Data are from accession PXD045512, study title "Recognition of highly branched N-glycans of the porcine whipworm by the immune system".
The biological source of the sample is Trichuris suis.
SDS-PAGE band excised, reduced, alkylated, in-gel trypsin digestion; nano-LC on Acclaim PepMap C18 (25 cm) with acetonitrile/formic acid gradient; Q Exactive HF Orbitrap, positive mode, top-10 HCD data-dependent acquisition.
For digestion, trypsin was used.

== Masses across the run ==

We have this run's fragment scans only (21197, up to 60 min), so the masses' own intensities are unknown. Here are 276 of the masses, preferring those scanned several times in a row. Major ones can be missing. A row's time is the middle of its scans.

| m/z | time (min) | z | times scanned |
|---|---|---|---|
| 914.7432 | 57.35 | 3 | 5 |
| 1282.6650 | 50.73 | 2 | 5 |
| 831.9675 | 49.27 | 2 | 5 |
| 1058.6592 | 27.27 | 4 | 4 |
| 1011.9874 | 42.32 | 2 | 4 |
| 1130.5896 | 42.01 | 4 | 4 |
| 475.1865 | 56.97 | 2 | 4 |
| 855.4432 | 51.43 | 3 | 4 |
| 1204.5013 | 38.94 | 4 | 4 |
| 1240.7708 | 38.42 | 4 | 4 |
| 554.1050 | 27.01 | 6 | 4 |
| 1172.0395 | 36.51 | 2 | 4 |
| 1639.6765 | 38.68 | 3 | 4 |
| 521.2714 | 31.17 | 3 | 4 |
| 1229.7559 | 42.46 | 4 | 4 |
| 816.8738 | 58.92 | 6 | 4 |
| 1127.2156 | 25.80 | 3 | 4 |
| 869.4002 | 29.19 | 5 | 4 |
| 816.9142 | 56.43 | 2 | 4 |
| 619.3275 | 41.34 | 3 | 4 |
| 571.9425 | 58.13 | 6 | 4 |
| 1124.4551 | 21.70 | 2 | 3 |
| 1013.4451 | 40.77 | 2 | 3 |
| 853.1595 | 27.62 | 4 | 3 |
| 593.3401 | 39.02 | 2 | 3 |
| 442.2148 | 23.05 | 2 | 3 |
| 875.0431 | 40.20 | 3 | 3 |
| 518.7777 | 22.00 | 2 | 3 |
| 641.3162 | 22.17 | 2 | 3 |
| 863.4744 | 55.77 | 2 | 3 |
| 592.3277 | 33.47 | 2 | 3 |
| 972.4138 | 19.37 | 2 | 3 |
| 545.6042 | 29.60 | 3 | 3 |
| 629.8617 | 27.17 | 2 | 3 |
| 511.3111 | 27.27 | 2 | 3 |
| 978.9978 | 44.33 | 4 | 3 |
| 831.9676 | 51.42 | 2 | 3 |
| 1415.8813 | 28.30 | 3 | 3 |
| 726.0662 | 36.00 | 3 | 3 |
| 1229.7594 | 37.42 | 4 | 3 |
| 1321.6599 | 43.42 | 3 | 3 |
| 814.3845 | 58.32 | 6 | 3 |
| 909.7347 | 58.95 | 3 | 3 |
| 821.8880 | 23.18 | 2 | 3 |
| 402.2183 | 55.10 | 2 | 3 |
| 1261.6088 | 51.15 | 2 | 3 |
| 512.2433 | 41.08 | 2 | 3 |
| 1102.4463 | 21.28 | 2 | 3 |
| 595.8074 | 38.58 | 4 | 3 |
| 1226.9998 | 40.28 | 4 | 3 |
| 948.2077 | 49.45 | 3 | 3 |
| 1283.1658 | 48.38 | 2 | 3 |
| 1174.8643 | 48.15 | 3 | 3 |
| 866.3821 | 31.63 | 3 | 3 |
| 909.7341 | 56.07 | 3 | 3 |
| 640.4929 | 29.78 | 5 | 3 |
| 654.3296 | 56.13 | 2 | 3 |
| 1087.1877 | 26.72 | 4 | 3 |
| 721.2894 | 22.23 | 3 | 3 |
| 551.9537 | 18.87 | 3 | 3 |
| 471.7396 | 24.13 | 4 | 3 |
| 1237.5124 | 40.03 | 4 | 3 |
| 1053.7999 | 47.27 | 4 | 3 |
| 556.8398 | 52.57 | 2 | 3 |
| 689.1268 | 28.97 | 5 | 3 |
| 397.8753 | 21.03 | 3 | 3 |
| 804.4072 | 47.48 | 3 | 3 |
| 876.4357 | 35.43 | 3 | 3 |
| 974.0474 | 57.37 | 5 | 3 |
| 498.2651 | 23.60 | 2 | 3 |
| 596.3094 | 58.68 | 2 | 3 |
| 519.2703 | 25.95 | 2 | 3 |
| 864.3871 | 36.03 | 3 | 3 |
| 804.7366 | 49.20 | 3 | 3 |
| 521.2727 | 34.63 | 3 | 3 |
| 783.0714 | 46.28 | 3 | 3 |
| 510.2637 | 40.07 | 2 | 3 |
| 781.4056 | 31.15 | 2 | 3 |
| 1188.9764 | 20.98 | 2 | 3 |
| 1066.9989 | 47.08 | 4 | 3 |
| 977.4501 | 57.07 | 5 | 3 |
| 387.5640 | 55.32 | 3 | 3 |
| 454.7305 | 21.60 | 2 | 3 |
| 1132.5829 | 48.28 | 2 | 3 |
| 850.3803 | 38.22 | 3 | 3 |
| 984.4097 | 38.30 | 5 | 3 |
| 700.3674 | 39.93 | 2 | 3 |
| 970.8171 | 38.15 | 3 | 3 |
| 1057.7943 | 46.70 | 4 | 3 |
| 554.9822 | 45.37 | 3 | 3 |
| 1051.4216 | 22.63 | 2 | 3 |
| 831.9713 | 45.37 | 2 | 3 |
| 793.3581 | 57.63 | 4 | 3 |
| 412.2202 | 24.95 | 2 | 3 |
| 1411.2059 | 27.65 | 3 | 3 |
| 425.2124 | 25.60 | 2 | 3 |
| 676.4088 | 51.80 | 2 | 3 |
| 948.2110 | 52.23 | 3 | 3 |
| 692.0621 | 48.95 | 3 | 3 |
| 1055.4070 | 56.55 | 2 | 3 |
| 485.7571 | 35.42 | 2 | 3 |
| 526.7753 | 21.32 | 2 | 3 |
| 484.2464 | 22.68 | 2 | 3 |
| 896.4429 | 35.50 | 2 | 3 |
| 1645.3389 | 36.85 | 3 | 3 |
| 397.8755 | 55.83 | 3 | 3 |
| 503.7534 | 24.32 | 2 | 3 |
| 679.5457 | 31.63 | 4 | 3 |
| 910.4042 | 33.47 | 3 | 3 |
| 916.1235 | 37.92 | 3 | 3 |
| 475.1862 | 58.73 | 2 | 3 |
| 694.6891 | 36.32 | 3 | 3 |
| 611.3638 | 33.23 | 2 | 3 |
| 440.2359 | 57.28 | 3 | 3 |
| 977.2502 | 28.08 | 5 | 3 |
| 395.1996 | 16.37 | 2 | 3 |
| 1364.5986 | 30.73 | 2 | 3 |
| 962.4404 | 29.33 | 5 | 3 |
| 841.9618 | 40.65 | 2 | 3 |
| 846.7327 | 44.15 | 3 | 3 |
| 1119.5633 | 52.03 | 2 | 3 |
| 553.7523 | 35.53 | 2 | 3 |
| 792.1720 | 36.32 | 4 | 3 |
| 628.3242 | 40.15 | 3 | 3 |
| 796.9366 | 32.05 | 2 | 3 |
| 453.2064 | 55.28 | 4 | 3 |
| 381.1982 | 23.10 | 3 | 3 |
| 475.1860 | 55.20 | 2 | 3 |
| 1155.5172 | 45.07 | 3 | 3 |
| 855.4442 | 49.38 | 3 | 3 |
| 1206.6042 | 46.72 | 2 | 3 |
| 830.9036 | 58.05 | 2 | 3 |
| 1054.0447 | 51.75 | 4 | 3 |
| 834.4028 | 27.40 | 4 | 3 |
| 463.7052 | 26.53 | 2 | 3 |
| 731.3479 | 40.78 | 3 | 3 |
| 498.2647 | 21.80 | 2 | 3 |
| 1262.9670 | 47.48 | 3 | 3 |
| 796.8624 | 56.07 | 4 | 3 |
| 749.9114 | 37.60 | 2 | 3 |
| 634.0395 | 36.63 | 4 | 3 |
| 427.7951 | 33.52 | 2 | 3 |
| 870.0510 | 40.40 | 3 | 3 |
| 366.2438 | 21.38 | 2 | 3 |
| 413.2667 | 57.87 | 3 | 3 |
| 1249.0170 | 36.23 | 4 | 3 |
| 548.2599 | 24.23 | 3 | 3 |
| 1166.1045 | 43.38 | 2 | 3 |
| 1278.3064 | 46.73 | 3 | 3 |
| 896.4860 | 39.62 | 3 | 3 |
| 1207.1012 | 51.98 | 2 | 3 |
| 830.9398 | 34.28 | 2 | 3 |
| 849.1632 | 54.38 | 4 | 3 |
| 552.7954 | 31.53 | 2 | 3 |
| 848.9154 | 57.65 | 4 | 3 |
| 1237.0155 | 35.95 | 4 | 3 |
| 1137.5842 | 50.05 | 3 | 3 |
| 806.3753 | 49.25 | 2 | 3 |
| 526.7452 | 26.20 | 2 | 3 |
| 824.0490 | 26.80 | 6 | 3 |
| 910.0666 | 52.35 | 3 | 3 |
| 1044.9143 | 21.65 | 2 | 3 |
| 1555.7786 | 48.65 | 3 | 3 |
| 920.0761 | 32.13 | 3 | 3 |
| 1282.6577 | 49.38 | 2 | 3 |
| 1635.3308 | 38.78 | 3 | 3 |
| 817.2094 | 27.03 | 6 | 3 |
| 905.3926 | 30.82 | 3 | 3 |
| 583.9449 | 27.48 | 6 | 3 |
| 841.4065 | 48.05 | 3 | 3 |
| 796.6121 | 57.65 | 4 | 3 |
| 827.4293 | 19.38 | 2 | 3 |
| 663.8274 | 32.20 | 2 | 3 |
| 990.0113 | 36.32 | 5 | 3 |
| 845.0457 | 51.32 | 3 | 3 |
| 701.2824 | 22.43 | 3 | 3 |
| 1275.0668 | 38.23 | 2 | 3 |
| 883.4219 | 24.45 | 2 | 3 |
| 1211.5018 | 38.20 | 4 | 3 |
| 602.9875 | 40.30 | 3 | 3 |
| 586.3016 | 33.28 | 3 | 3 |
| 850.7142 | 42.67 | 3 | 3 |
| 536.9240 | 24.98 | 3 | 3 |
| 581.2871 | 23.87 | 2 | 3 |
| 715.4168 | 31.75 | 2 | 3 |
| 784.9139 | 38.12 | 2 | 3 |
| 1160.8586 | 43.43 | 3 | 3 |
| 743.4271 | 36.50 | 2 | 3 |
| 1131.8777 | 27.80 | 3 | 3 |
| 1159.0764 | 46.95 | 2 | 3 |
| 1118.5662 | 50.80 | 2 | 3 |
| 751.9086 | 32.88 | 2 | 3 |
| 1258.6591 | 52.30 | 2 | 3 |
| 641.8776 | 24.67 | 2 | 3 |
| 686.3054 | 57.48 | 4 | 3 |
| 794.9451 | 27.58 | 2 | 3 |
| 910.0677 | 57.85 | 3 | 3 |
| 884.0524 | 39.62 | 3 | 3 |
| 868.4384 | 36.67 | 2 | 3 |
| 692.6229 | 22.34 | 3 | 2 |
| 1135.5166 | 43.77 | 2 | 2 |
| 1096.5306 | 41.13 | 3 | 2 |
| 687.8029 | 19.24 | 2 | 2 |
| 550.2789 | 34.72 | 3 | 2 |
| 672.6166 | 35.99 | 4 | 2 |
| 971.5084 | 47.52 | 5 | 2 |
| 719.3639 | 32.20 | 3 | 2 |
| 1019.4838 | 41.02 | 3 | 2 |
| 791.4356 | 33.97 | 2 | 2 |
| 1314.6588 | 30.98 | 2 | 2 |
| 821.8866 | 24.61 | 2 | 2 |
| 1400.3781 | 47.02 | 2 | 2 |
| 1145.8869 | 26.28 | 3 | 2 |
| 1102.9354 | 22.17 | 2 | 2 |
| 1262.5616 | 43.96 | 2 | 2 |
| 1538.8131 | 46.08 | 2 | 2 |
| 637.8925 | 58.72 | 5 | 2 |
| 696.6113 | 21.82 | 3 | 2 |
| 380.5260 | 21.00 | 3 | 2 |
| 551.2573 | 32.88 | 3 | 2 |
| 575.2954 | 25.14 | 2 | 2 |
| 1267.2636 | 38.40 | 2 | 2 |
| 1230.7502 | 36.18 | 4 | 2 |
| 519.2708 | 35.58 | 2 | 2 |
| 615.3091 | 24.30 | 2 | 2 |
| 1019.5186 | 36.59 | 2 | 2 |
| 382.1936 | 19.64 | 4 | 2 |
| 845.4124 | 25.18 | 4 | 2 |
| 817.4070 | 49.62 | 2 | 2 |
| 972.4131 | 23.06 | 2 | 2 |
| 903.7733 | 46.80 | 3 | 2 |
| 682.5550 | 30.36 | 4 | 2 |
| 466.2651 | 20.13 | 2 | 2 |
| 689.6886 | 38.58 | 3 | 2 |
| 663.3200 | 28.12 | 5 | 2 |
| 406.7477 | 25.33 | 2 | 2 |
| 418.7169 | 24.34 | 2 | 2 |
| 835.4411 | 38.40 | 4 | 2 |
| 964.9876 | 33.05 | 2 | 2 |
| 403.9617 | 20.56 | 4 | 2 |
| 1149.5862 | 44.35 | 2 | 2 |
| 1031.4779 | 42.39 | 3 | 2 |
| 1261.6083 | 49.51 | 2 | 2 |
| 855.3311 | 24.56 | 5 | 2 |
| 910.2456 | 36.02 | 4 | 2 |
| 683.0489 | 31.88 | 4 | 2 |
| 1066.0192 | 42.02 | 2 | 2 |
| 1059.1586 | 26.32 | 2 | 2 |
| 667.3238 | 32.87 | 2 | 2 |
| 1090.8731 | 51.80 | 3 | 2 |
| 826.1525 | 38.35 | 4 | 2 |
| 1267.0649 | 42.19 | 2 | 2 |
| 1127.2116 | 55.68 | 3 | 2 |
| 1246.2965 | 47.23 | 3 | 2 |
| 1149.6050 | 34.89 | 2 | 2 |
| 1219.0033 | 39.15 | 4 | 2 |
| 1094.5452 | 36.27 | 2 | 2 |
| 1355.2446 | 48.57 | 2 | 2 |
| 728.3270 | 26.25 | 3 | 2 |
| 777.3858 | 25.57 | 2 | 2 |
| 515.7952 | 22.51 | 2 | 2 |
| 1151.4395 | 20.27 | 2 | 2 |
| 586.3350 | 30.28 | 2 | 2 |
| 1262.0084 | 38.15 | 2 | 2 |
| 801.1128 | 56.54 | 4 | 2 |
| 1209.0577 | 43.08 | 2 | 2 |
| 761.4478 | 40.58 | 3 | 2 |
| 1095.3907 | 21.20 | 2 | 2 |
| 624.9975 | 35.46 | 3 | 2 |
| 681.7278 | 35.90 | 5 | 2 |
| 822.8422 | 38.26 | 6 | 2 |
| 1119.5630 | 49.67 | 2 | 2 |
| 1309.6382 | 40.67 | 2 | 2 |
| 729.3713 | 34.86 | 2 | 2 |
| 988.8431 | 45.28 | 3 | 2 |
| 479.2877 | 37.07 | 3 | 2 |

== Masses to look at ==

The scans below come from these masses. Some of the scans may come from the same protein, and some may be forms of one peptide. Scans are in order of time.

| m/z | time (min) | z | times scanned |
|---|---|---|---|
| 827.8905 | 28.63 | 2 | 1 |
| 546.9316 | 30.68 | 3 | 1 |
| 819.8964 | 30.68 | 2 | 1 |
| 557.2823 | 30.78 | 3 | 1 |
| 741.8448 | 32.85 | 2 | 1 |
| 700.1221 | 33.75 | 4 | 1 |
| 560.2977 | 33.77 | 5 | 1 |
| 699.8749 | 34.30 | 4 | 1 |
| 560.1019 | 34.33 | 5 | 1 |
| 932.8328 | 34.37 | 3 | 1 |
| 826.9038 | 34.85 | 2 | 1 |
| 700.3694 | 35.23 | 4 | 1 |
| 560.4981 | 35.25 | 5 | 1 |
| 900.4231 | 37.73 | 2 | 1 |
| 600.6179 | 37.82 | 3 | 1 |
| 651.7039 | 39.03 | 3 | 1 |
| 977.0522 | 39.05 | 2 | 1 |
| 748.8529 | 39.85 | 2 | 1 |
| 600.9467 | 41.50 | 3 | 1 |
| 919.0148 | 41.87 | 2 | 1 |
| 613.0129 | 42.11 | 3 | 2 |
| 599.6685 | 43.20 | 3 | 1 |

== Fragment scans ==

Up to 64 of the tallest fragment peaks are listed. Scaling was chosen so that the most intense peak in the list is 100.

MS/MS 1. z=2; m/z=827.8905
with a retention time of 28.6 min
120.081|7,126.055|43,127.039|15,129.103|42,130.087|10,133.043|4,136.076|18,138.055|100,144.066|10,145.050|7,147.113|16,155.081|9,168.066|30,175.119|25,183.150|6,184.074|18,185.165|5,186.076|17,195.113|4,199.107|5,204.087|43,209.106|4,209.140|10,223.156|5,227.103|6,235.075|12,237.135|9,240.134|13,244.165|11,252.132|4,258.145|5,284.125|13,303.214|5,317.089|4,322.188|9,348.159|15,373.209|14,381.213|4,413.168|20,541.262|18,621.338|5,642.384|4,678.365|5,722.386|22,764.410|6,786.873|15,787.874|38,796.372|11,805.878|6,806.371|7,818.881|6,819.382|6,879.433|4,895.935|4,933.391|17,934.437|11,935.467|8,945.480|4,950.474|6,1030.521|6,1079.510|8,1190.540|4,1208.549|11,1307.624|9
Annotated peaks: y1 +R 175.119, y2 +K 303.214, y6 764.410, y7 +D 879.433, y8 +A 950.474, y9 +E 1079.510, y10 +E 1208.549, y11 +V 1307.624, b2 +M(+15.99)S 235.075, b3 +L 348.159, y10-H2O 1190.540, parent-H2O++ 818.881, parent-NH3++ 819.382, Imm-F 120.081
Top candidate: M(+15.99)SLVEEADQFGEKR
How sure: high, 90%
Competing matches: none in contention
Protein: Alpha-1,4 glucan phosphorylase (M514_10296, A0A085NIT5)

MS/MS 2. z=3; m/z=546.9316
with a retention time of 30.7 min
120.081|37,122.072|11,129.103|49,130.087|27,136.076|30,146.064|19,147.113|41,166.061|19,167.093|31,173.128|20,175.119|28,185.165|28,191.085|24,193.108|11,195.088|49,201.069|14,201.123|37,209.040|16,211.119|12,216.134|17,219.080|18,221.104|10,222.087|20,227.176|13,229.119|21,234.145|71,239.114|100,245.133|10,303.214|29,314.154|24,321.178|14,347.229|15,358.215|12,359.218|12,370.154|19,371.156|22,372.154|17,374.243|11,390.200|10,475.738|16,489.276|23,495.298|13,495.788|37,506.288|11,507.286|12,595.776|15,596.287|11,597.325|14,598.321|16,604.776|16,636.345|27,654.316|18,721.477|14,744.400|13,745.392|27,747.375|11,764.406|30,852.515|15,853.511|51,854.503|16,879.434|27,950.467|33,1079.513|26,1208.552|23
Relative to scan 1, the neutral mass is about 15.99 Da lighter. Recurring here: scan 1's y1, y2, y6, y7, y8, y9 and y10. Shifted by that mass: that scan's b2 to 219.080.
Annotated peaks: y1 +R 175.119, y2 +K 303.214, y4 +GE 489.276, y5 +F 636.345, y6 +Q 764.406, y7 +D 879.434, y8 +A 950.467, y8++ 475.738, y9 +E 1079.513, y10 +E 1208.552, y10++ 604.776, y11++ +V 654.316, b2 +MS 219.080, y6-NH3 747.375, y10-H2O++ 595.776, b2-H2O 201.069, b3-H2O 314.154, a2 191.085, Imm-F 120.081
Top candidate: MSLVEEADQFGEKR
How sure: very high, 99%
Competing matches: none in contention
Protein: Alpha-1,4 glucan phosphorylase (M514_10296, A0A085NIT5)

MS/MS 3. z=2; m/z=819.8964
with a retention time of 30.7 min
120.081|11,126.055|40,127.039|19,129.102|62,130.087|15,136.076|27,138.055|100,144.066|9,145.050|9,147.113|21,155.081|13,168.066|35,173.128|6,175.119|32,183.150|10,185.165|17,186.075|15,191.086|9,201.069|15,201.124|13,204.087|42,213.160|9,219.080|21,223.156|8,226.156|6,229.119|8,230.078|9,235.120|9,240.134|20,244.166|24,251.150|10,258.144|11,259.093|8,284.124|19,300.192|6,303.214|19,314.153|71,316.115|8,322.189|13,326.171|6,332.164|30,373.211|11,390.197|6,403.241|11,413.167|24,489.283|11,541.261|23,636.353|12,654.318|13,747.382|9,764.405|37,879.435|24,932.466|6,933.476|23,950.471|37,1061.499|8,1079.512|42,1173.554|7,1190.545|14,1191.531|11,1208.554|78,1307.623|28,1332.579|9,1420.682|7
The same neutral mass as scan 2, at another charge and at about the same time. The peaks in common include that scan's y4, y5, y6, y7, y8, y9, y10 and y11++.
Annotated peaks: y1 +R 175.119, y2 +K 303.214, y4 +GE 489.283, y5 +F 636.353, y6 +Q 764.405, y7 +D 879.435, y8 +A 950.471, y9 +E 1079.512, y10 +E 1208.554, y11 +V 1307.623, y11++ 654.318, b2 +MS 219.080, b3 +L 332.164, y6-NH3 747.382, y8-H2O 932.466, y9-H2O 1061.499, y10-H2O 1190.545, y10-NH3 1191.531, b2-H2O 201.069, b3-H2O 314.153, a2 191.086, int SL-CO 173.128, int LV-CO 185.165, int SL 201.124, int LV 213.160, int VE 229.119, int EK-H2O 240.134, int EK 258.144, int EE 259.093, int SLV 300.192, int EAD 316.115, Imm-F 120.081
Top candidate: MSLVEEADQFGEKR
How sure: very high, 99%
Competing matches: none in contention
Protein: Alpha-1,4 glucan phosphorylase (M514_10296, A0A085NIT5)

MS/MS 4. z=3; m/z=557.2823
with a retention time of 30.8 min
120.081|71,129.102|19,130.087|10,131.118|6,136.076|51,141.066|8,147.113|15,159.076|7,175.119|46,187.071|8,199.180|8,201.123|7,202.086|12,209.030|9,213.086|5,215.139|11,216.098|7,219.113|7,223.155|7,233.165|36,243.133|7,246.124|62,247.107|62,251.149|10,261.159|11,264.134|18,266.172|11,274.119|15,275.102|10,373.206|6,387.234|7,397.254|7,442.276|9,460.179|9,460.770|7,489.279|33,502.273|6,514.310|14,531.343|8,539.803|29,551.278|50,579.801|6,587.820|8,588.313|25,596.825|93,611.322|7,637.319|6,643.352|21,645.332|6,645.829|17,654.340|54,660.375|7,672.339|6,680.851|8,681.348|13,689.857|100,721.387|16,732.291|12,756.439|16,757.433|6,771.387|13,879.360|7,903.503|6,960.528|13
Annotated peaks: y1 +R 175.119, y4++ +SLR 266.172, y5 +E 660.375, y6++ +L 387.234, y7++ +F 460.770, y8++ +G 489.279, y9++ +T 539.803, y10++ +N 596.825, y11++ +D 654.340, y12++ +A 689.857, y13++ +Y 771.387, y4-NH3 514.310, y5-NH3 643.352, y6-NH3 756.439, y7-NH3 903.503, y8-NH3 960.528, y10-H2O++ 587.820, y10-NH3++ 588.313, y11-H2O++ 645.332, y11-NH3++ 645.829, y12-H2O++ 680.851, y12-NH3++ 681.348, b2-H2O 274.119, b2-NH3 275.102, b4-H2O 460.179, b7-H2O 732.291, b8-H2O 879.360, a2 264.134, parent-H2O+++ 551.278, int TG-H2O 141.066, int TG 159.076, int AD 187.071, int SL 201.123, int LE-CO 215.139, int NT 216.098, int FL-CO 233.165, int LE 243.133, int FL 261.159, Imm-F 120.081, Imm-Y 136.076
Top candidate: QYADNTGFLESLRR
How sure: very high, 99%
Competing matches: none in contention
Protein: Alpha-1,4 glucan phosphorylase (M514_10296, A0A085NIT5)

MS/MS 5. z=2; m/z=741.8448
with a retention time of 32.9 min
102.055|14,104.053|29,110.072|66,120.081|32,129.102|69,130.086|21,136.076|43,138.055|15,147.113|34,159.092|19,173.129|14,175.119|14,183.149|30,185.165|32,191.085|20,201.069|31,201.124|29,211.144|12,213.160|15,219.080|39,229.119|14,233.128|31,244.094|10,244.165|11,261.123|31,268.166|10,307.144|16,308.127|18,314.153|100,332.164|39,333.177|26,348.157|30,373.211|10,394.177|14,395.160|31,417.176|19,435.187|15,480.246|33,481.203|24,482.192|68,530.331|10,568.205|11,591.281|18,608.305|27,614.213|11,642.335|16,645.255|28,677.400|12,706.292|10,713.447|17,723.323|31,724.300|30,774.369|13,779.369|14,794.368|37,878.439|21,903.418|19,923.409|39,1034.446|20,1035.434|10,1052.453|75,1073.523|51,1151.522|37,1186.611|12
Compared with scan 2, the neutral mass is about 156.10 Da lighter. The peaks in common include that scan's b2. Shifted by that mass: scan 2's y2 to 147.113 (y1 here), y4 to 333.177 (y3 here), y5 to 480.246 (y4 here), y6 to 608.305 (y5 here), y8 to 794.368 (y7 here).
Annotated peaks: y1 +K 147.113, y3 +GE 333.177, y4 +F 480.246, y5 +Q 608.305, y7 +AD 794.368, y8 +E 923.409, y9 +E 1052.453, y10 +V 1151.522, b2 +MS 219.080, b3 +L 332.164, y1-H2O 129.102, y1-NH3 130.086, y5-NH3 591.281, y9-H2O 1034.446, y9-NH3 1035.434, b2-H2O 201.069, b3-H2O 314.153, a2 191.085, int SL-CO 173.129, int LV-CO 185.165, int SL 201.124, int LV 213.160, int VE 229.119, int DQ 244.094, Imm-E 102.055, Imm-M 104.053, Imm-F 120.081
Top candidate: MSLVEEADQFGEK
How sure: very high, 99%
Competing matches: none in contention
Protein: Alpha-1,4 glucan phosphorylase (M514_10296, A0A085NIT5)

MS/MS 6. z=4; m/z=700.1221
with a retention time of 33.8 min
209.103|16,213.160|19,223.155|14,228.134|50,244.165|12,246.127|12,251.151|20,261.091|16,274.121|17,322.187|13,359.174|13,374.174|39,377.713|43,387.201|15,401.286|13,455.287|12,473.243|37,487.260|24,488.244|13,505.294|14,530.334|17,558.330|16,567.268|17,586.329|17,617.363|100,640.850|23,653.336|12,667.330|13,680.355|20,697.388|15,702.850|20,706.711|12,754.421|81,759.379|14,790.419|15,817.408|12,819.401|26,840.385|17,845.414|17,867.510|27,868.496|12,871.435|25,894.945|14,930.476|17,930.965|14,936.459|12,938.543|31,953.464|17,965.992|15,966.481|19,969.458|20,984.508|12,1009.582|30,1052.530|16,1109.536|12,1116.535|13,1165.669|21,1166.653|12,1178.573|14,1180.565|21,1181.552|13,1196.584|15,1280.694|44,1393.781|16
Annotated peaks: y3 +ILR 401.286, y4 +E 530.334, y5 +S 617.363, y6 +H 754.421, y6++ 377.713, y7 +L 867.510, y8 +A 938.543, y9 +A 1009.582, y9++ 505.294, y11 +GV 1165.669, y12 +N(+0.98) 1280.694, y12++ 640.850, y13 +I 1393.781, y13++ 697.388, y20+++ 706.711, b2 +IN 228.134, b3 +M 359.174, b5 +AH 567.268, b6 +L 680.355, b7 +C(+57.02) 840.385, b8 +I 953.464, b9 +V 1052.530, b11 +GS 1196.584, b12++ +H 667.330, b13++ +A 702.850, b14++ +I 759.379, b16++ +N(+0.98)G 845.414, b17++ +V 894.945, b18++ +A 930.476, b19++ +A 965.992, b8-NH3 936.459, b11-H2O 1178.573, int AH 209.103, int IV 213.160, int HL-CO 223.155, int LC(+57.02)-CO 246.127, int HL 251.151, int LC(+57.02) 274.121, int AHL 322.187
Top candidate: INMAHLC(+57.02)IVGSHAIN(+0.98)GVAALHSEILR
How sure: high, 95%
Competing matches: none in contention
Protein: Alpha-1,4 glucan phosphorylase (M514_10296, A0A085NIT5)

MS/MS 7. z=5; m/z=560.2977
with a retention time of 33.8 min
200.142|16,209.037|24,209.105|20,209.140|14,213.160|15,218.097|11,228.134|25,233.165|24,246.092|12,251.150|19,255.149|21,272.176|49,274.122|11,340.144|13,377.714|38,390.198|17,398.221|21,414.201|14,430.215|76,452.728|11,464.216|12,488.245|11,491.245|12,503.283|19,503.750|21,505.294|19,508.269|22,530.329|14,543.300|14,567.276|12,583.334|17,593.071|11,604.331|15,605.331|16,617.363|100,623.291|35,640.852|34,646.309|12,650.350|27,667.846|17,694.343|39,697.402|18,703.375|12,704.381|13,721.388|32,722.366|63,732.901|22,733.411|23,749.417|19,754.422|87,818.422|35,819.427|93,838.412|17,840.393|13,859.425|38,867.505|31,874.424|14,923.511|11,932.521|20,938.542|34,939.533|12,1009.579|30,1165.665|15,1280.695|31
The same neutral mass as scan 6, at another charge and at about the same time. The peaks in common include scan 6's y6++, y7, y8, y9, y9++, y11, y12 and y12++.
Annotated peaks: y4 530.329, y5 +S 617.363, y6 +H 754.422, y6++ 377.714, y7 +L 867.505, y8 +A 938.542, y9 +A 1009.579, y9++ 505.294, y11 +GV 1165.665, y11++ 583.334, y12 +N(+0.98) 1280.695, y12++ 640.852, b2 +IN 228.134, b4 +MA 430.215, b5 +H 567.276, b7 +LC(+57.02) 840.393, a2 200.142, int AH 209.105, int IV 213.160, int NM-CO 218.097, int NM 246.092, int HL 251.150, int LC(+57.02) 274.122, int MAH 340.144
Top candidate: INMAHLC(+57.02)IVGSHAIN(+0.98)GVAALHSEILR
How sure: very high, 99%
Competing matches: none in contention
Protein: Alpha-1,4 glucan phosphorylase (M514_10296, A0A085NIT5)

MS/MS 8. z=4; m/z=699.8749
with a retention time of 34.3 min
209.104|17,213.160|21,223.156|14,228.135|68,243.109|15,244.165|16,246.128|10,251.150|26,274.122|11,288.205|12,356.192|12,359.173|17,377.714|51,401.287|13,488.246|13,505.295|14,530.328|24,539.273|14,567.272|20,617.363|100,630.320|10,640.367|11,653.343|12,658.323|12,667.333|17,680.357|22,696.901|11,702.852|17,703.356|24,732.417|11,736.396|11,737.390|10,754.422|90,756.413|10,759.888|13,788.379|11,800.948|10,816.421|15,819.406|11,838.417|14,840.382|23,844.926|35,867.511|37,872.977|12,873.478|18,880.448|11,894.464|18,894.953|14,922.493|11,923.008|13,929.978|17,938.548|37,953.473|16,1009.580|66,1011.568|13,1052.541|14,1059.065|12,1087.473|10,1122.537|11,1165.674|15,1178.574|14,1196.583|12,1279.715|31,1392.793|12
Against scan 7, this peptide measures about 0.98 Da lighter. Recurring here: scan 7's y5, y6, y6++, y7, y8, y9, y9++ and y11. Moved by the same mass, divided by the ion's charge: that scan's y12 to 1279.715, y12++ to 640.367.
Annotated peaks: y2 +LR 288.205, y3 +I 401.287, y4 +E 530.328, y5 +S 617.363, y6 +H 754.422, y6++ 377.714, y7 +L 867.511, y8 +A 938.548, y9 +A 1009.580, y9++ 505.295, y11 +GV 1165.674, y12 +N 1279.715, y12++ 640.367, y13 +I 1392.793, y13++ 696.901, y14++ +A 732.417, y15++ +H 800.948, y17++ +GS 872.977, y18++ +V 922.493, y20++ +C(+57.02)I 1059.065, b2 +IN 228.135, b3 +M 359.173, b5 +AH 567.272, b6 +L 680.357, b7 +C(+57.02) 840.382, b8 +I 953.473, b9 +V 1052.541, b11 +GS 1196.583, b12++ +H 667.333, b13++ +A 702.852, b15++ +IN 816.421, b16++ +G 844.926, b17++ +V 894.464, b18++ +A 929.978, y6-H2O 736.396, y6-NH3 737.390, b11-H2O 1178.574, b12-H2O++ 658.323, a5 539.273, int AH 209.104, int IV 213.160, int HL-CO 223.156, int LC(+57.02)-CO 246.128, int HL 251.150, int LC(+57.02) 274.122, int AING 356.192, b13++ M+1 703.356, y17++ M+1 873.478
Top candidate: INMAHLC(+57.02)IVGSHAINGVAALHSEILR
How sure: very high, 99%
Competing matches: none in contention
Protein: Alpha-1,4 glucan phosphorylase (M514_10296, A0A085NIT5)

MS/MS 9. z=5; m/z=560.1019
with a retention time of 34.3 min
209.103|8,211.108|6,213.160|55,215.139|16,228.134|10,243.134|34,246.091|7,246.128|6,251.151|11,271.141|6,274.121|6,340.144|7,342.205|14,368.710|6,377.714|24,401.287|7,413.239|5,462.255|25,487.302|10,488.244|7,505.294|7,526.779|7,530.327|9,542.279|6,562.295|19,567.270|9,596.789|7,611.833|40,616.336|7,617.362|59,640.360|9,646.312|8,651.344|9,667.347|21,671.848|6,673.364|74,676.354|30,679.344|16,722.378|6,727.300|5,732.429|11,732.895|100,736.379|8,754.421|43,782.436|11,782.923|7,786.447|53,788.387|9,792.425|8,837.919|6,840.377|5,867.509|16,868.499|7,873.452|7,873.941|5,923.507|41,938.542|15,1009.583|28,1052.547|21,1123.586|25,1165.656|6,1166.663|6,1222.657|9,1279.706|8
The same neutral mass as scan 8, in a different charge state and at about the same time. The peaks in common include that scan's y7, y8, y9, y9++, y11, y12, y12++ and y14++.
Annotated peaks: y3 +ILR 401.287, y4 +E 530.327, y5 +S 617.362, y6 +H 754.421, y6++ 377.714, y7 +L 867.509, y8 +A 938.542, y9 +A 1009.583, y9++ 505.294, y11 +GV 1165.656, y12 +N 1279.706, y12++ 640.360, y14++ +AI 732.429, b2 +IN 228.134, b5 +MAH 567.270, b7 +LC(+57.02) 840.377, b9 +IV 1052.547, b9++ 526.779, y6-H2O++ 368.710, y15-NH3++ 792.425, b2-NH3 211.108, int NGV 271.141, int MAH 340.144, y11 M+1 1166.663
Top candidate: INMAHLC(+57.02)IVGSHAINGVAALHSEILR
How sure: very high, 99%
Competing matches: none in contention
Protein: Alpha-1,4 glucan phosphorylase (M514_10296, A0A085NIT5)

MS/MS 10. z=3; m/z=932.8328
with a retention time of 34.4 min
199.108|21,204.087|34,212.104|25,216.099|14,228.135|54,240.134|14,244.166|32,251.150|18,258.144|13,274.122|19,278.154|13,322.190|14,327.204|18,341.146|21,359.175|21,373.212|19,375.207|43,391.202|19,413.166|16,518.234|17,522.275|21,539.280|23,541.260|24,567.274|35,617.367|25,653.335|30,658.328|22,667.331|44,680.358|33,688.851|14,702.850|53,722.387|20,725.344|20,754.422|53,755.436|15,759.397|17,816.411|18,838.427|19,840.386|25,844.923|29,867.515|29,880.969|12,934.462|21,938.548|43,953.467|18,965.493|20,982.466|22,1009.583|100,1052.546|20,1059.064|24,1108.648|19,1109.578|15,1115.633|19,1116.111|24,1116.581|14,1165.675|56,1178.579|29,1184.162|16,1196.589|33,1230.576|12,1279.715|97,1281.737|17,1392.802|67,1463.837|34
The same neutral mass as scan 9, at another charge and at about the same time. Shared peaks include that scan's b9, y5, y6, y7, y8, y9, y11 and y12.
Annotated peaks: y5 617.367, y6 +H 754.422, y7 +L 867.515, y8 +A 938.548, y9 +A 1009.583, y10 +V 1108.648, y11 +G 1165.675, y12 +N 1279.715, y13 +I 1392.802, y14 +A 1463.837, y20++ 1059.064, y22++ +HL 1184.162, b2 +IN 228.135, b3 +M 359.175, b5 +AH 567.274, b6 +L 680.358, b7 +C(+57.02) 840.386, b8 +I 953.467, b9 +V 1052.546, b10 +G 1109.578, b11 +S 1196.589, b12++ +H 667.331, b13++ +A 702.850, b14++ +I 759.397, b15++ +N 816.411, b16++ +G 844.923, b19++ +VAA 965.493, b11-H2O 1178.579, b12-H2O++ 658.328, a5 539.280, int HL 251.150, int LC(+57.02) 274.122, int AHL 322.190
Top candidate: INMAHLC(+57.02)IVGSHAINGVAALHSEILR
How sure: very high, 99%
Competing matches: none in contention
Protein: Alpha-1,4 glucan phosphorylase (M514_10296, A0A085NIT5)

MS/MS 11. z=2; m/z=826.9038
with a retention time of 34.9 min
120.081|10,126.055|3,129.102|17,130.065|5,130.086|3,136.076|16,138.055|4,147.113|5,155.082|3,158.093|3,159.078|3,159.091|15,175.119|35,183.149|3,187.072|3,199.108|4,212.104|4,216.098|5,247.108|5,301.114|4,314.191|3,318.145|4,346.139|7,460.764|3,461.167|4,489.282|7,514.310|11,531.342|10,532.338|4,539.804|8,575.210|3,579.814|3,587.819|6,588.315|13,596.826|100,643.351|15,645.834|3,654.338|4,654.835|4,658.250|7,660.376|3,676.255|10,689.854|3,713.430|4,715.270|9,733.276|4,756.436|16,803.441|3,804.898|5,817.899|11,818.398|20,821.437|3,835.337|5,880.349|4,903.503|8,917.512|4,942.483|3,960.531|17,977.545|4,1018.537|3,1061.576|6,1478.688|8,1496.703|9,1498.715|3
Against scan 4, this peptide measures about 17.03 Da lighter. The peaks in common include scan 4's y1, y5, y7++, y8++, y9++, y10++, y11++ and y12++.
Annotated peaks: y1 +R 175.119, y4 +SLR 531.342, y5 +E 660.376, y7++ +FL 460.764, y8 +G 977.545, y8++ 489.282, y9++ +T 539.804, y10++ +N 596.826, y11++ +D 654.338, y12++ +A 689.854, b3 +(-17.03)-QYA 346.139, b4 +D 461.167, b5 +N 575.210, b6 +T 676.255, b7 +G 733.276, b8 +F 880.349, b13 1478.688, y1-NH3 158.093, y2-NH3 314.191, y4-NH3 514.310, y5-NH3 643.351, y6-NH3 756.436, y7-NH3 903.503, y8-NH3 960.531, y9-NH3 1061.576, y10-H2O++ 587.819, y10-NH3++ 588.315, y11-NH3++ 645.834, b6-H2O 658.250, b7-H2O 715.270, a2 247.108, a3 318.145, parent-H2O++ 817.899, parent-NH3++ 818.398, int TG 159.078, int AD 187.072, int NT 216.098, int ADN 301.114, Imm-F 120.081, Imm-Y 136.076, y11++ M+1 654.835
Top candidate: (-17.03)-QYADNTGFLESLRR
How sure: very high, 99%
Competing matches: none in contention
Protein: Alpha-1,4 glucan phosphorylase (M514_10296, A0A085NIT5)

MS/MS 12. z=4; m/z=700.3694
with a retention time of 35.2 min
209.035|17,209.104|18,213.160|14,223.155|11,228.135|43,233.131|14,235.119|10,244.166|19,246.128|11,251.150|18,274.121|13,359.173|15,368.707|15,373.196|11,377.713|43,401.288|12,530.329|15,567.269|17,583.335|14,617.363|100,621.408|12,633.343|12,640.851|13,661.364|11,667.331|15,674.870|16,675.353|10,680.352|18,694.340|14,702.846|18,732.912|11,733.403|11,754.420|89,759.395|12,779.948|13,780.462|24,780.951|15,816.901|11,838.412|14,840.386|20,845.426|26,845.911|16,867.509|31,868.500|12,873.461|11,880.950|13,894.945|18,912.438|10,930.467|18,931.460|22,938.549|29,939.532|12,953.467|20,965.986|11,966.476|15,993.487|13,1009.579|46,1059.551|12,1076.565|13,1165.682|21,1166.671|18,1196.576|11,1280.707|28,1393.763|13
Annotated peaks: y3 +ILR 401.288, y4 +E 530.329, y5 +S 617.363, y6 +H 754.420, y6++ 377.713, y7 +L 867.509, y8 +A 938.549, y9 +A 1009.579, y11 +GV 1165.682, y11++ 583.335, y12 +N(+0.98) 1280.707, y12++ 640.851, y13 +I 1393.763, y14++ +A 732.912, y17++ +GSH 873.461, y20++ +C(+57.02)IV 1059.551, b2 +IN 228.135, b3 +M 359.173, b5 +AH 567.269, b6 +L 680.352, b7 +C(+57.02) 840.386, b8 +I 953.467, b11 +VGS 1196.576, b12++ +H 667.331, b13++ +A 702.846, b14++ +I 759.395, b15++ +N(+0.98) 816.901, b16++ +G 845.426, b17++ +V 894.945, b18++ +A 930.467, b19++ +A 965.986, y6-H2O++ 368.707, b13-NH3++ 694.340, int AH 209.104, int IV 213.160, int HL-CO 223.155, int LC(+57.02)-CO 246.128, int HL 251.150, int LC(+57.02) 274.121
Top candidate: INMAHLC(+57.02)IVGSHAIN(+0.98)GVAALHSEILR picked at isotope +1
How sure: high, 90%
Competing matches: none in contention
Protein: Alpha-1,4 glucan phosphorylase (M514_10296, A0A085NIT5)

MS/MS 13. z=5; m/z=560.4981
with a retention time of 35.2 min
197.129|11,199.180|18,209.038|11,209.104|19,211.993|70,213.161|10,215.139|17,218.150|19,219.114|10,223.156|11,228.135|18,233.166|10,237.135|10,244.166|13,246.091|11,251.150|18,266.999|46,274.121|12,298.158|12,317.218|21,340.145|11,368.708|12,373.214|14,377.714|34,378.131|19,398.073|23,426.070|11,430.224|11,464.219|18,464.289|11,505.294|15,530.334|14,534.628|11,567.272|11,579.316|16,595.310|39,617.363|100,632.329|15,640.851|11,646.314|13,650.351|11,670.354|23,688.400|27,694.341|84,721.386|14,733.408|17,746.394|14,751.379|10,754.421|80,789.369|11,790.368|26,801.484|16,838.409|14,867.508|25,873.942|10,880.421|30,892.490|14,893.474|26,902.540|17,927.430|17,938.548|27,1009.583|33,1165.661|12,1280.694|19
Annotated peaks: y4 530.334, y5 +S 617.363, y6 +H 754.421, y6++ 377.714, y7 +L 867.508, y8 +A 938.548, y9 +A 1009.583, y9++ 505.294, y11 +GV 1165.661, y12 +N(+0.98) 1280.694, y12++ 640.851, y15+++ +HAI 534.628, b2 +IN 228.135, b5 +MAH 567.272, y6-H2O++ 368.708, b13-NH3++ 694.341, int AH 209.104, int IV 213.161, int HL-CO 223.156, int NM 246.091, int HL 251.150, int LC(+57.02) 274.121, int MAH 340.145
Top candidate: INMAHLC(+57.02)IVGSHAIN(+0.98)GVAALHSEILR picked at isotope +1
How sure: high, 90%
Competing matches: none in contention
Protein: Alpha-1,4 glucan phosphorylase (M514_10296, A0A085NIT5)

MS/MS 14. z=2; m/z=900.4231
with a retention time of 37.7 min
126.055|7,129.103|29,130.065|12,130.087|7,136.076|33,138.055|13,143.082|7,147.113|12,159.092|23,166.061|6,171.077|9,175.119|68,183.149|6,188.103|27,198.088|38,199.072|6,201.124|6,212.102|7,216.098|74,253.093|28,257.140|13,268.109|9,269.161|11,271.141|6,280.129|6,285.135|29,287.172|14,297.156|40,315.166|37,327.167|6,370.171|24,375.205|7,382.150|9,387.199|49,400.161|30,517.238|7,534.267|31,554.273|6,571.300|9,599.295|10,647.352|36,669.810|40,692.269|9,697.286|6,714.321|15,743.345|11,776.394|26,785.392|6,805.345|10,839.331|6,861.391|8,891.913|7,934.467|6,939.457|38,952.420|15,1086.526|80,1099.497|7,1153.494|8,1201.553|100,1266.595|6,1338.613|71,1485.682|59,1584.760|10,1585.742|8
Annotated peaks: y1 +R 175.119, y3 +PD 387.199, y4 +F 534.267, y5 +L 647.352, y6 +E 776.394, y7 +Y 939.457, y8 +F 1086.526, y9 +D 1201.553, y10 +H 1338.613, y10++ 669.810, y11 +F 1485.682, y11++ 743.345, y12 +V 1584.760, b2 +NT 216.098, b3 +V 315.166, b5 +FH 599.295, b6 +D 714.321, b7 +F 861.391, b9 +YE 1153.494, y3-NH3 370.171, y4-NH3 517.238, b2-H2O 198.088, b2-NH3 199.072, b3-H2O 297.156, a2 188.103, a3 287.172, a5 571.300, parent-NH3++ 891.913, int TV 201.124, int HD 253.093, int FH-CO 257.140, int FH 285.135, int FHD 400.161, Imm-Y 136.076
Top candidate: NTVFHDFYELFPDR
How sure: very high, 99%
Competing matches: none in contention
Protein: Alpha-1,4 glucan phosphorylase (M514_10296, A0A085NIT5)

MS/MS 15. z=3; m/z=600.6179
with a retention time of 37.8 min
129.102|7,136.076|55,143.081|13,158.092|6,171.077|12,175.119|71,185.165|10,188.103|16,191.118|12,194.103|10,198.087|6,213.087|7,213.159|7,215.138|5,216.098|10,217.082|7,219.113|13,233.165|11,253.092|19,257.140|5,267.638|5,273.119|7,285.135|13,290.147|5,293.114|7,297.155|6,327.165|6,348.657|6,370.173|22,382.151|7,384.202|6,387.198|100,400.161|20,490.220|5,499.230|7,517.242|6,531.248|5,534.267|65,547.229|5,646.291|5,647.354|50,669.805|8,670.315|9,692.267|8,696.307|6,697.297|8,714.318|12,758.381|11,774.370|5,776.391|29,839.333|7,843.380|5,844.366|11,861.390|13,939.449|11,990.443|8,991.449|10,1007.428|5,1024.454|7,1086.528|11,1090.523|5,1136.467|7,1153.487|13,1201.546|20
The same neutral mass as scan 14, at another charge and at about the same time. Shared peaks include that scan's y3, y4, y5, y6, y7, y8, y9 and y10++.
Annotated peaks: y1 +R 175.119, y2 +D 290.147, y3 +P 387.198, y3++ 194.103, y4 +F 534.267, y4++ 267.638, y5 +L 647.354, y6 +E 776.391, y7 +Y 939.449, y8 +F 1086.528, y9 +D 1201.546, y10++ +H 669.805, b2 +NT 216.098, b6 714.318, b7 +F 861.390, b8 +Y 1024.454, b9 +E 1153.487, y1-NH3 158.092, y2-NH3 273.119, y3-NH3 370.173, y4-NH3 517.242, y6-H2O 758.381, b2-H2O 198.087, b3-H2O 297.155, b6-H2O 696.307, b6-NH3 697.297, b6-H2O++ 348.657, b7-H2O 843.380, b7-NH3 844.366, b8-NH3 1007.428, b9-NH3 1136.467, a2 188.103, int PD 213.087, int HD 253.092, int FH-CO 257.140, int FH 285.135, int YE 293.114, int VFH 384.202, int FHD 400.161, int VFHD 499.230, int FHDF 547.229, Imm-Y 136.076
Top candidate: NTVFHDFYELFPDR
How sure: very high, 99%
Competing matches: none in contention
Protein: Alpha-1,4 glucan phosphorylase (M514_10296, A0A085NIT5)

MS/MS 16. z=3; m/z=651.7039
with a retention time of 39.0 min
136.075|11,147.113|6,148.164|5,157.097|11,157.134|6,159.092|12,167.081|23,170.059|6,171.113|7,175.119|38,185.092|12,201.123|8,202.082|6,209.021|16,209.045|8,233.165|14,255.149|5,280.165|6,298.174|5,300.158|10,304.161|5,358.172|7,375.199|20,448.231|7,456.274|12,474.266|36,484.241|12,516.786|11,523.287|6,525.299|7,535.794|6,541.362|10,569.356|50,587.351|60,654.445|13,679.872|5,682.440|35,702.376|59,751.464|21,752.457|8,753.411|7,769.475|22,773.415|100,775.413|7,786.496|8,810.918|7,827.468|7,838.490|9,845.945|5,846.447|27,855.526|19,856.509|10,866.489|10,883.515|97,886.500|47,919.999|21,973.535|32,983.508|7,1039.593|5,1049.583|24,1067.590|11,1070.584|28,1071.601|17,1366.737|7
Annotated peaks: y1 +R 175.119, y2 +E 304.161, y3 +A 375.199, y4 +V 474.266, y5 +I 587.351, y6 +D 702.376, y7 +A 773.415, y8 +L 886.500, y9 +S 973.535, y10 +P 1070.584, y10++ 535.794, b3 +RWL 456.274, b4 +L 569.356, b5 +L 682.440, b6 +S 769.475, b7 +N 883.515, b12 1366.737, y3-NH3 358.172, b6-H2O 751.464, b7-NH3 866.489, b9-H2O 1049.583, b9-H2O++ 525.299, a4 541.362, a5 654.445, a7 855.526, int PS-CO 157.097, int PS-H2O 167.081, int VA 171.113, int PS 185.092, int LS 201.123, int SN 202.082, int PSL-H2O 280.165, int PSL 298.174, int PSLAD 484.241, Imm-W 159.092
Top candidate: RWLLLSNPSLADIVAER
How sure: very high, 99%
Competing matches: none in contention
Protein: Alpha-1,4 glucan phosphorylase (M514_10296, A0A085NIT5)

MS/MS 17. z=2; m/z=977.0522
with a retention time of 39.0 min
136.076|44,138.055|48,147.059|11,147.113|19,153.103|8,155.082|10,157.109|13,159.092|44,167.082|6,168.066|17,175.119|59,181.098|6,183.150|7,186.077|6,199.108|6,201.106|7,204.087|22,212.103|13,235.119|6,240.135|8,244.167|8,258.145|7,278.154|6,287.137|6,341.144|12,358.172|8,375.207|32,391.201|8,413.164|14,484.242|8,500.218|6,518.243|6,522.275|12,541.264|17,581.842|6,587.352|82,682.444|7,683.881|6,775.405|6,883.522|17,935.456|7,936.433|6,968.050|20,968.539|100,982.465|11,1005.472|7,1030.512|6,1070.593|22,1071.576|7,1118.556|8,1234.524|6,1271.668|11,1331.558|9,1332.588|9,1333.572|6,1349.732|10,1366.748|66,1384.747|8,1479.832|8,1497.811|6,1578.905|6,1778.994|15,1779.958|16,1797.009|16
The same neutral mass as scan 16, in a different charge state and at about the same time. Recurring here: that scan's b5, b7, b12, y1, y5 and y10.
Annotated peaks: y1 +R 175.119, y5 587.352, y10 1070.593, y12 +SN 1271.668, y13 +L 1384.747, y14 +L 1497.811, y16 +WL 1797.009, b5 682.444, b7 +SN 883.522, b12 1366.748, b12++ 683.881, b13 +I 1479.832, b14 +V 1578.905, b16 +AE 1778.994, y1-H2O 157.109, y2-NH3 287.137, y3-NH3 358.172, y16-NH3 1779.958, b10-H2O++ 581.842, b12-NH3 1349.732, parent-H2O++ 968.050, parent-NH3++ 968.539, int NP 212.103, int PSLAD 484.242, Imm-W 159.092
Top candidate: RWLLLSNPSLADIVAER
How sure: very high, 99%
Competing matches: none in contention
Protein: Alpha-1,4 glucan phosphorylase (M514_10296, A0A085NIT5)

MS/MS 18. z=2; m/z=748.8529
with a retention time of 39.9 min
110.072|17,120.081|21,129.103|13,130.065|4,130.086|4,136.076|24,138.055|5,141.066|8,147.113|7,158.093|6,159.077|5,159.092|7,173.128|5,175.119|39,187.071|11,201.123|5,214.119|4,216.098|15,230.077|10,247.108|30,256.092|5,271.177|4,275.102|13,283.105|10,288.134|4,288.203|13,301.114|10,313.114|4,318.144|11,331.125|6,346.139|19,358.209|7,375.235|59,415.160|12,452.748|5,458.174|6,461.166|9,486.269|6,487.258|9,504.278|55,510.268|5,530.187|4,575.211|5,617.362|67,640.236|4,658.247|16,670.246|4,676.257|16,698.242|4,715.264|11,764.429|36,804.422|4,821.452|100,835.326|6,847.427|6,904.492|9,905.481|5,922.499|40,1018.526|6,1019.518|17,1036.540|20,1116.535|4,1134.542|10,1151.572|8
Relative to scan 11, this peptide measures about 156.10 Da lighter. Shared peaks include scan 11's b3, b4, b5, b6 and y1. Moved by the same mass: that scan's y4 to 375.235 (y3 here), y5 to 504.278 (y4 here), y8 to 821.452 (y7 here).
Annotated peaks: y1 +R 175.119, y2 +L 288.203, y3 +S 375.235, y4 +E 504.278, y5 +L 617.362, y6 +F 764.429, y7 +G 821.452, y8 +T 922.499, y9 +N 1036.540, y10 +D 1151.572, b2 +(-17.03)-QY 275.102, b3 +A 346.139, b4 +D 461.166, b5 +N 575.211, b6 +T 676.257, y1-NH3 158.093, y2-NH3 271.177, y3-NH3 358.209, y4-H2O 486.269, y7-NH3 804.422, y8-H2O 904.492, y8-NH3 905.481, y8-H2O++ 452.748, y9-H2O 1018.526, y9-NH3 1019.518, y10-NH3 1134.542, b6-H2O 658.247, b7-H2O 715.264, a2 247.108, a3 318.144, int TG-H2O 141.066, int TG 159.077, int SL-CO 173.128, int AD 187.071, int SL 201.123, int NT 216.098, int DN 230.077, int ADN 301.114, int DNT-H2O 313.114, int DNT 331.125, Imm-F 120.081, Imm-Y 136.076
Top candidate: (-17.03)-QYADNTGFLESLR
How sure: very high, 99%
Competing matches: none in contention
Protein: Alpha-1,4 glucan phosphorylase (M514_10296, A0A085NIT5)

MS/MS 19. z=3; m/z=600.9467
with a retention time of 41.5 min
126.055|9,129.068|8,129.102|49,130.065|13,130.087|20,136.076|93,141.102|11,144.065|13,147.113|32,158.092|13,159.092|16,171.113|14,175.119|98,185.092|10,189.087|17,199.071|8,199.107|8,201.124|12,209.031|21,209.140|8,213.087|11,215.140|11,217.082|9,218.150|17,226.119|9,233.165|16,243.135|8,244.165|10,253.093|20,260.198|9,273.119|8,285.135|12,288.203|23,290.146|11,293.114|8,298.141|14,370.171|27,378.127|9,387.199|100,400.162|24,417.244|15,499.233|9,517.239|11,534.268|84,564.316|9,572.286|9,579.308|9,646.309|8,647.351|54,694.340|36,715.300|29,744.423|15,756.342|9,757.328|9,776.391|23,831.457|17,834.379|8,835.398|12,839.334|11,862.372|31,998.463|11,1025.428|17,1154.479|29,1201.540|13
Compared with scan 15, the neutral mass is about 0.99 Da heavier. Recurring here: scan 15's y1, y2, y3, y4, y5, y6 and y9. Moved by the same mass: scan 15's b2 to 217.082, b6 to 715.300, b7 to 862.372, b8 to 1025.428, b9 to 1154.479.
Annotated peaks: y1 +R 175.119, y2 +D 290.146, y3 +P 387.199, y4 +F 534.268, y5 +L 647.351, y6 +E 776.391, y9 +DFY 1201.540, b2 +N(+0.98)T 217.082, b6 715.300, b7 +F 862.372, b8 +Y 1025.428, b9 +E 1154.479, b12++ +LFP 756.342, y1-NH3 158.092, y2-NH3 273.119, y3-NH3 370.171, y4-NH3 517.239, b2-H2O 199.071, b3-H2O 298.141, a2 189.087, a7 834.379, int PD-CO 185.092, int TV 201.124, int PD 213.087, int EL-CO 215.140, int EL 243.135, int HD 253.093, int FH 285.135, int YE 293.114, int FHD 400.162, int VFHD 499.233, Imm-Y 136.076
Top candidate: N(+0.98)TVFHDFYELFPDR
How sure: very high, 98%
Competing matches: none in contention
Protein: Alpha-1,4 glucan phosphorylase (M514_10296, A0A085NIT5)

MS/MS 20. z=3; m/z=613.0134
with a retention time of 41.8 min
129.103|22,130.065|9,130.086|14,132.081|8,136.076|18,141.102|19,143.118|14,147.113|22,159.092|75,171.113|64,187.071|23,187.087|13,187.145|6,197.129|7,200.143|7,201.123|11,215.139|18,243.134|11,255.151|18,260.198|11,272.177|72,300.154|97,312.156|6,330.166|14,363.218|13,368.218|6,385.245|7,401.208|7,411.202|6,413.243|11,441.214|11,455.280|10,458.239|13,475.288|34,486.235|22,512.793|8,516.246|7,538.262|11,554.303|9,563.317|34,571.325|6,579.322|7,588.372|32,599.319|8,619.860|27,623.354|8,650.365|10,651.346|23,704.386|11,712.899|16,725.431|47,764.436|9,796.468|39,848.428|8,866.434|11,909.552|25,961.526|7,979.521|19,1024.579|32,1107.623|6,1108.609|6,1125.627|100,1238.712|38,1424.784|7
Annotated peaks: y1 +K 147.113, y2 +L 260.198, y4 +SQ 475.288, y5 +L 588.372, y6 +H 725.431, y6++ 363.218, y7 +A 796.468, y8 +L 909.552, y8++ 455.280, y9 +D 1024.579, y9++ 512.793, y10 +T 1125.627, y10++ 563.317, y11 +I 1238.712, y11++ 619.860, y12 +W 1424.784, y12++ 712.899, b2 +IG 171.113, b3 +E 300.154, b4 +L 413.243, b5 +W 599.319, y1-H2O 129.103, y1-NH3 130.086, y10-H2O 1107.623, y10-NH3 1108.609, y12-NH3++ 704.386, a2 143.118, a4 385.245, a5 571.325, int GE 187.071, int IT-CO 187.145, int IT-H2O 197.129, int LS 201.123, int IT 215.139, int EL 243.134, int ITD-H2O 312.156, int ITD 330.166, int GELW 486.235, int WITD 516.246, Imm-W 159.092
Top candidate: IGELWITDLAHLSQLK
How sure: very high, 99%
Competing matches: none in contention
Protein: Alpha-1,4 glucan phosphorylase (M514_10296, A0A085NIT5)

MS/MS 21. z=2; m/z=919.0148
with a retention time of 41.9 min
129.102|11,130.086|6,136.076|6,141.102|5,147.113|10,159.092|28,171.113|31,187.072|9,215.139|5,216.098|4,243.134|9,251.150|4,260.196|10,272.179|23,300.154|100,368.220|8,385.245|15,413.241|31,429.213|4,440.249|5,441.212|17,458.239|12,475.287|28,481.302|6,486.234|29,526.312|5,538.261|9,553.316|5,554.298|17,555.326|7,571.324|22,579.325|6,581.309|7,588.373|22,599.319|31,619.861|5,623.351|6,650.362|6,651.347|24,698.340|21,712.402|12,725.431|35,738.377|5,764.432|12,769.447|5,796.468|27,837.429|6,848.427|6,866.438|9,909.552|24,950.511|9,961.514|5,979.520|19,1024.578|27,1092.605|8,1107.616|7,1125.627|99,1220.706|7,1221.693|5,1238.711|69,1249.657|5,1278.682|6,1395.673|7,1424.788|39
Same neutral mass as scan 20, at another charge and at about the same time. The peaks in common include that scan's y6, y7, y8, y9, y10, y11, y11++ and y12.
Annotated peaks: y1 +K 147.113, y2 +L 260.196, y4 +SQ 475.287, y5 +L 588.373, y6 +H 725.431, y7 +A 796.468, y8 +L 909.552, y9 +D 1024.578, y10 +T 1125.627, y11 +I 1238.711, y11++ 619.861, y12 +W 1424.788, y13++ +L 769.447, b2 +IG 171.113, b3 +E 300.154, b4 +L 413.241, b5 +W 599.319, b6 +I 712.402, b11 1249.657, y1-H2O 129.102, y1-NH3 130.086, y10-H2O 1107.616, y11-H2O 1220.706, y11-NH3 1221.693, b5-H2O 581.309, a4 385.245, a5 571.324, int GE 187.072, int IT 215.139, int SQ 216.098, int EL 243.134, int HL 251.150, int ELW 429.213, int GELW 486.234, Imm-W 159.092
Top candidate: IGELWITDLAHLSQLK
How sure: very high, 99%
Competing matches: none in contention
Protein: Alpha-1,4 glucan phosphorylase (M514_10296, A0A085NIT5)

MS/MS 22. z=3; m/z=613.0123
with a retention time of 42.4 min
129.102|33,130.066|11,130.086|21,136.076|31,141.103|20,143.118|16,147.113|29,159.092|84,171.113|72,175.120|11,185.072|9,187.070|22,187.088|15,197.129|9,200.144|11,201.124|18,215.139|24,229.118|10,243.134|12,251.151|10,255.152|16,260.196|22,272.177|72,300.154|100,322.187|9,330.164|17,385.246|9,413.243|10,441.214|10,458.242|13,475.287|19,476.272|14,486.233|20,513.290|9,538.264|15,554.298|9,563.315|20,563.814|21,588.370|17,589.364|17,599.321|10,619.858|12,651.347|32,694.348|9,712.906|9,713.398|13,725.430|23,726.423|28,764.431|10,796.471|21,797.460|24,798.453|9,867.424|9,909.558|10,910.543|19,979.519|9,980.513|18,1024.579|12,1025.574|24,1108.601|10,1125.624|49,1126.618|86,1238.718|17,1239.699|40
The same neutral mass as scan 21, in a different charge state. Shared peaks include that scan's y5, y6, y7, y8, y9, y10, y11 and y11++.
Annotated peaks: y1 +K 147.113, y2 +L 260.196, y4 +SQ 475.287, y5 +L 588.370, y6 +H 725.430, y7 +A 796.471, y8 +L 909.558, y9 +D 1024.579, y10 +T 1125.624, y10++ 563.315, y11 +I 1238.718, y11++ 619.858, y12++ +W 712.906, b2 +IG 171.113, b3 +E 300.154, b4 +L 413.243, b5 +W 599.321, y1-H2O 129.102, y1-NH3 130.086, y10-NH3 1108.601, a2 143.118, a4 385.246, int GE 187.070, int IT-H2O 197.129, int LS 201.124, int IT 215.139, int DL 229.118, int EL 243.134, int HL 251.151, int LAH 322.187, int ITD 330.164, int GELW 486.233, Imm-W 159.092, y10++ M+1 563.814
Top candidate: IGELWITDLAHLSQLK
How sure: very high, 99%
Competing matches: none in contention
Protein: Alpha-1,4 glucan phosphorylase (M514_10296, A0A085NIT5)

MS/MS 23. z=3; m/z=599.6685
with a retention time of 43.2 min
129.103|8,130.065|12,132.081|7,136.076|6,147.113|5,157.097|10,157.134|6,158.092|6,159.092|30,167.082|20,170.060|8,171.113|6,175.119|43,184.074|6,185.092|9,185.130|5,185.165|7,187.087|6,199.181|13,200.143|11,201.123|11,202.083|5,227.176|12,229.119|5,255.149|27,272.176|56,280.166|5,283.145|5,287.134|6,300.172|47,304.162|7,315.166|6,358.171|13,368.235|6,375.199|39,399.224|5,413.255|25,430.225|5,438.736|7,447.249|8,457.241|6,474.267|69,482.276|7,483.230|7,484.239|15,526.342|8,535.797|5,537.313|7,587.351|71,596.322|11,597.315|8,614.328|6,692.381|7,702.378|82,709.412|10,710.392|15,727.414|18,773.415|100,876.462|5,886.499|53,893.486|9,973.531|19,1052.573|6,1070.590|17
Against scan 17, this peptide measures about 156.11 Da lighter. The peaks in common include scan 17's y1, y5 and y10. Shifted by that mass: that scan's b5 to 526.342 (b4 here), b7 to 727.414 (b6 here).
Annotated peaks: y1 +R 175.119, y2 +E 304.162, y3 +A 375.199, y4 +V 474.267, y5 +I 587.351, y6 +D 702.378, y7 +A 773.415, y8 +L 886.499, y9 +S 973.531, y10 +P 1070.590, y10++ 535.797, b2 +WL 300.172, b3 +L 413.255, b4 +L 526.342, b6 +SN 727.414, y1-NH3 158.092, y2-NH3 287.134, y3-NH3 358.171, y4-NH3 457.241, y10-H2O 1052.573, b6-NH3 710.392, b8-H2O 893.486, a2 272.176, int PS-CO 157.097, int LA-CO 157.134, int PS-H2O 167.082, int VA 171.113, int SN-H2O 184.074, int PS 185.092, int LA 185.130, int LL-CO 199.181, int LS 201.123, int SN 202.083, int LL 227.176, int DI 229.119, int LSN 315.166, int ADIV 399.224, int PSLAD 484.239, Imm-W 159.092
Top candidate: WLLLSNPSLADIVAER
How sure: very high, 99%
Competing matches: none in contention
Protein: Alpha-1,4 glucan phosphorylase (M514_10296, A0A085NIT5)

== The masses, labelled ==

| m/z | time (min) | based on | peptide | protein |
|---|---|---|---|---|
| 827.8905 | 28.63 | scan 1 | M(+15.99)SLVEEADQFGEKR | Alpha-1,4 glucan phosphorylase (A0A085NIT5) |
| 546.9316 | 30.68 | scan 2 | MSLVEEADQFGEKR | Alpha-1,4 glucan phosphorylase (A0A085NIT5) |
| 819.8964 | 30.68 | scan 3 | MSLVEEADQFGEKR | Alpha-1,4 glucan phosphorylase (A0A085NIT5) |
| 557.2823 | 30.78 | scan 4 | QYADNTGFLESLRR | Alpha-1,4 glucan phosphorylase (A0A085NIT5) |
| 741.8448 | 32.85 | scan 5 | MSLVEEADQFGEK | Alpha-1,4 glucan phosphorylase (A0A085NIT5) |
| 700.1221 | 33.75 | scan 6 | INMAHLC(+57.02)IVGSHAIN(+0.98)GVAALHSEILR | Alpha-1,4 glucan phosphorylase (A0A085NIT5) |
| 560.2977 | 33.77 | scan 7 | INMAHLC(+57.02)IVGSHAIN(+0.98)GVAALHSEILR | Alpha-1,4 glucan phosphorylase (A0A085NIT5) |
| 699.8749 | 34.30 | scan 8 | INMAHLC(+57.02)IVGSHAINGVAALHSEILR | Alpha-1,4 glucan phosphorylase (A0A085NIT5) |
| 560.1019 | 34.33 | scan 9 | INMAHLC(+57.02)IVGSHAINGVAALHSEILR | Alpha-1,4 glucan phosphorylase (A0A085NIT5) |
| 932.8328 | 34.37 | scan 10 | INMAHLC(+57.02)IVGSHAINGVAALHSEILR | Alpha-1,4 glucan phosphorylase (A0A085NIT5) |
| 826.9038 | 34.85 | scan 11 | (-17.03)-QYADNTGFLESLRR | Alpha-1,4 glucan phosphorylase (A0A085NIT5) |
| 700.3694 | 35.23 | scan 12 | INMAHLC(+57.02)IVGSHAIN(+0.98)GVAALHSEILR picked at isotope +1 | Alpha-1,4 glucan phosphorylase (A0A085NIT5) |
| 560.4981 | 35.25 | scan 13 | INMAHLC(+57.02)IVGSHAIN(+0.98)GVAALHSEILR picked at isotope +1 | Alpha-1,4 glucan phosphorylase (A0A085NIT5) |
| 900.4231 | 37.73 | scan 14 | NTVFHDFYELFPDR | Alpha-1,4 glucan phosphorylase (A0A085NIT5) |
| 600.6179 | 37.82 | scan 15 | NTVFHDFYELFPDR | Alpha-1,4 glucan phosphorylase (A0A085NIT5) |
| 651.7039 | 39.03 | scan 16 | RWLLLSNPSLADIVAER | Alpha-1,4 glucan phosphorylase (A0A085NIT5) |
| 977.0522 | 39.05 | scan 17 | RWLLLSNPSLADIVAER | Alpha-1,4 glucan phosphorylase (A0A085NIT5) |
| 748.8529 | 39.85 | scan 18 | (-17.03)-QYADNTGFLESLR | Alpha-1,4 glucan phosphorylase (A0A085NIT5) |
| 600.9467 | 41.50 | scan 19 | N(+0.98)TVFHDFYELFPDR | Alpha-1,4 glucan phosphorylase (A0A085NIT5) |
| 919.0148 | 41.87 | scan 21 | IGELWITDLAHLSQLK | Alpha-1,4 glucan phosphorylase (A0A085NIT5) |
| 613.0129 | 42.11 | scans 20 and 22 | IGELWITDLAHLSQLK | Alpha-1,4 glucan phosphorylase (A0A085NIT5) |
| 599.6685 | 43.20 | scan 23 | WLLLSNPSLADIVAER | Alpha-1,4 glucan phosphorylase (A0A085NIT5) |

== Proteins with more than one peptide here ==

- Scans 1, 2, 3, 4, 5, 6, 7, 8, 9, 10, 11, 12, 13, 14, 15, 16, 17, 18, 19, 20, 21, 22 and 23: 9 peptides of Alpha-1,4 glucan phosphorylase (M514_10296, A0A085NIT5). These scans cover residues 794-847 and 859-905 of its 1818 residues.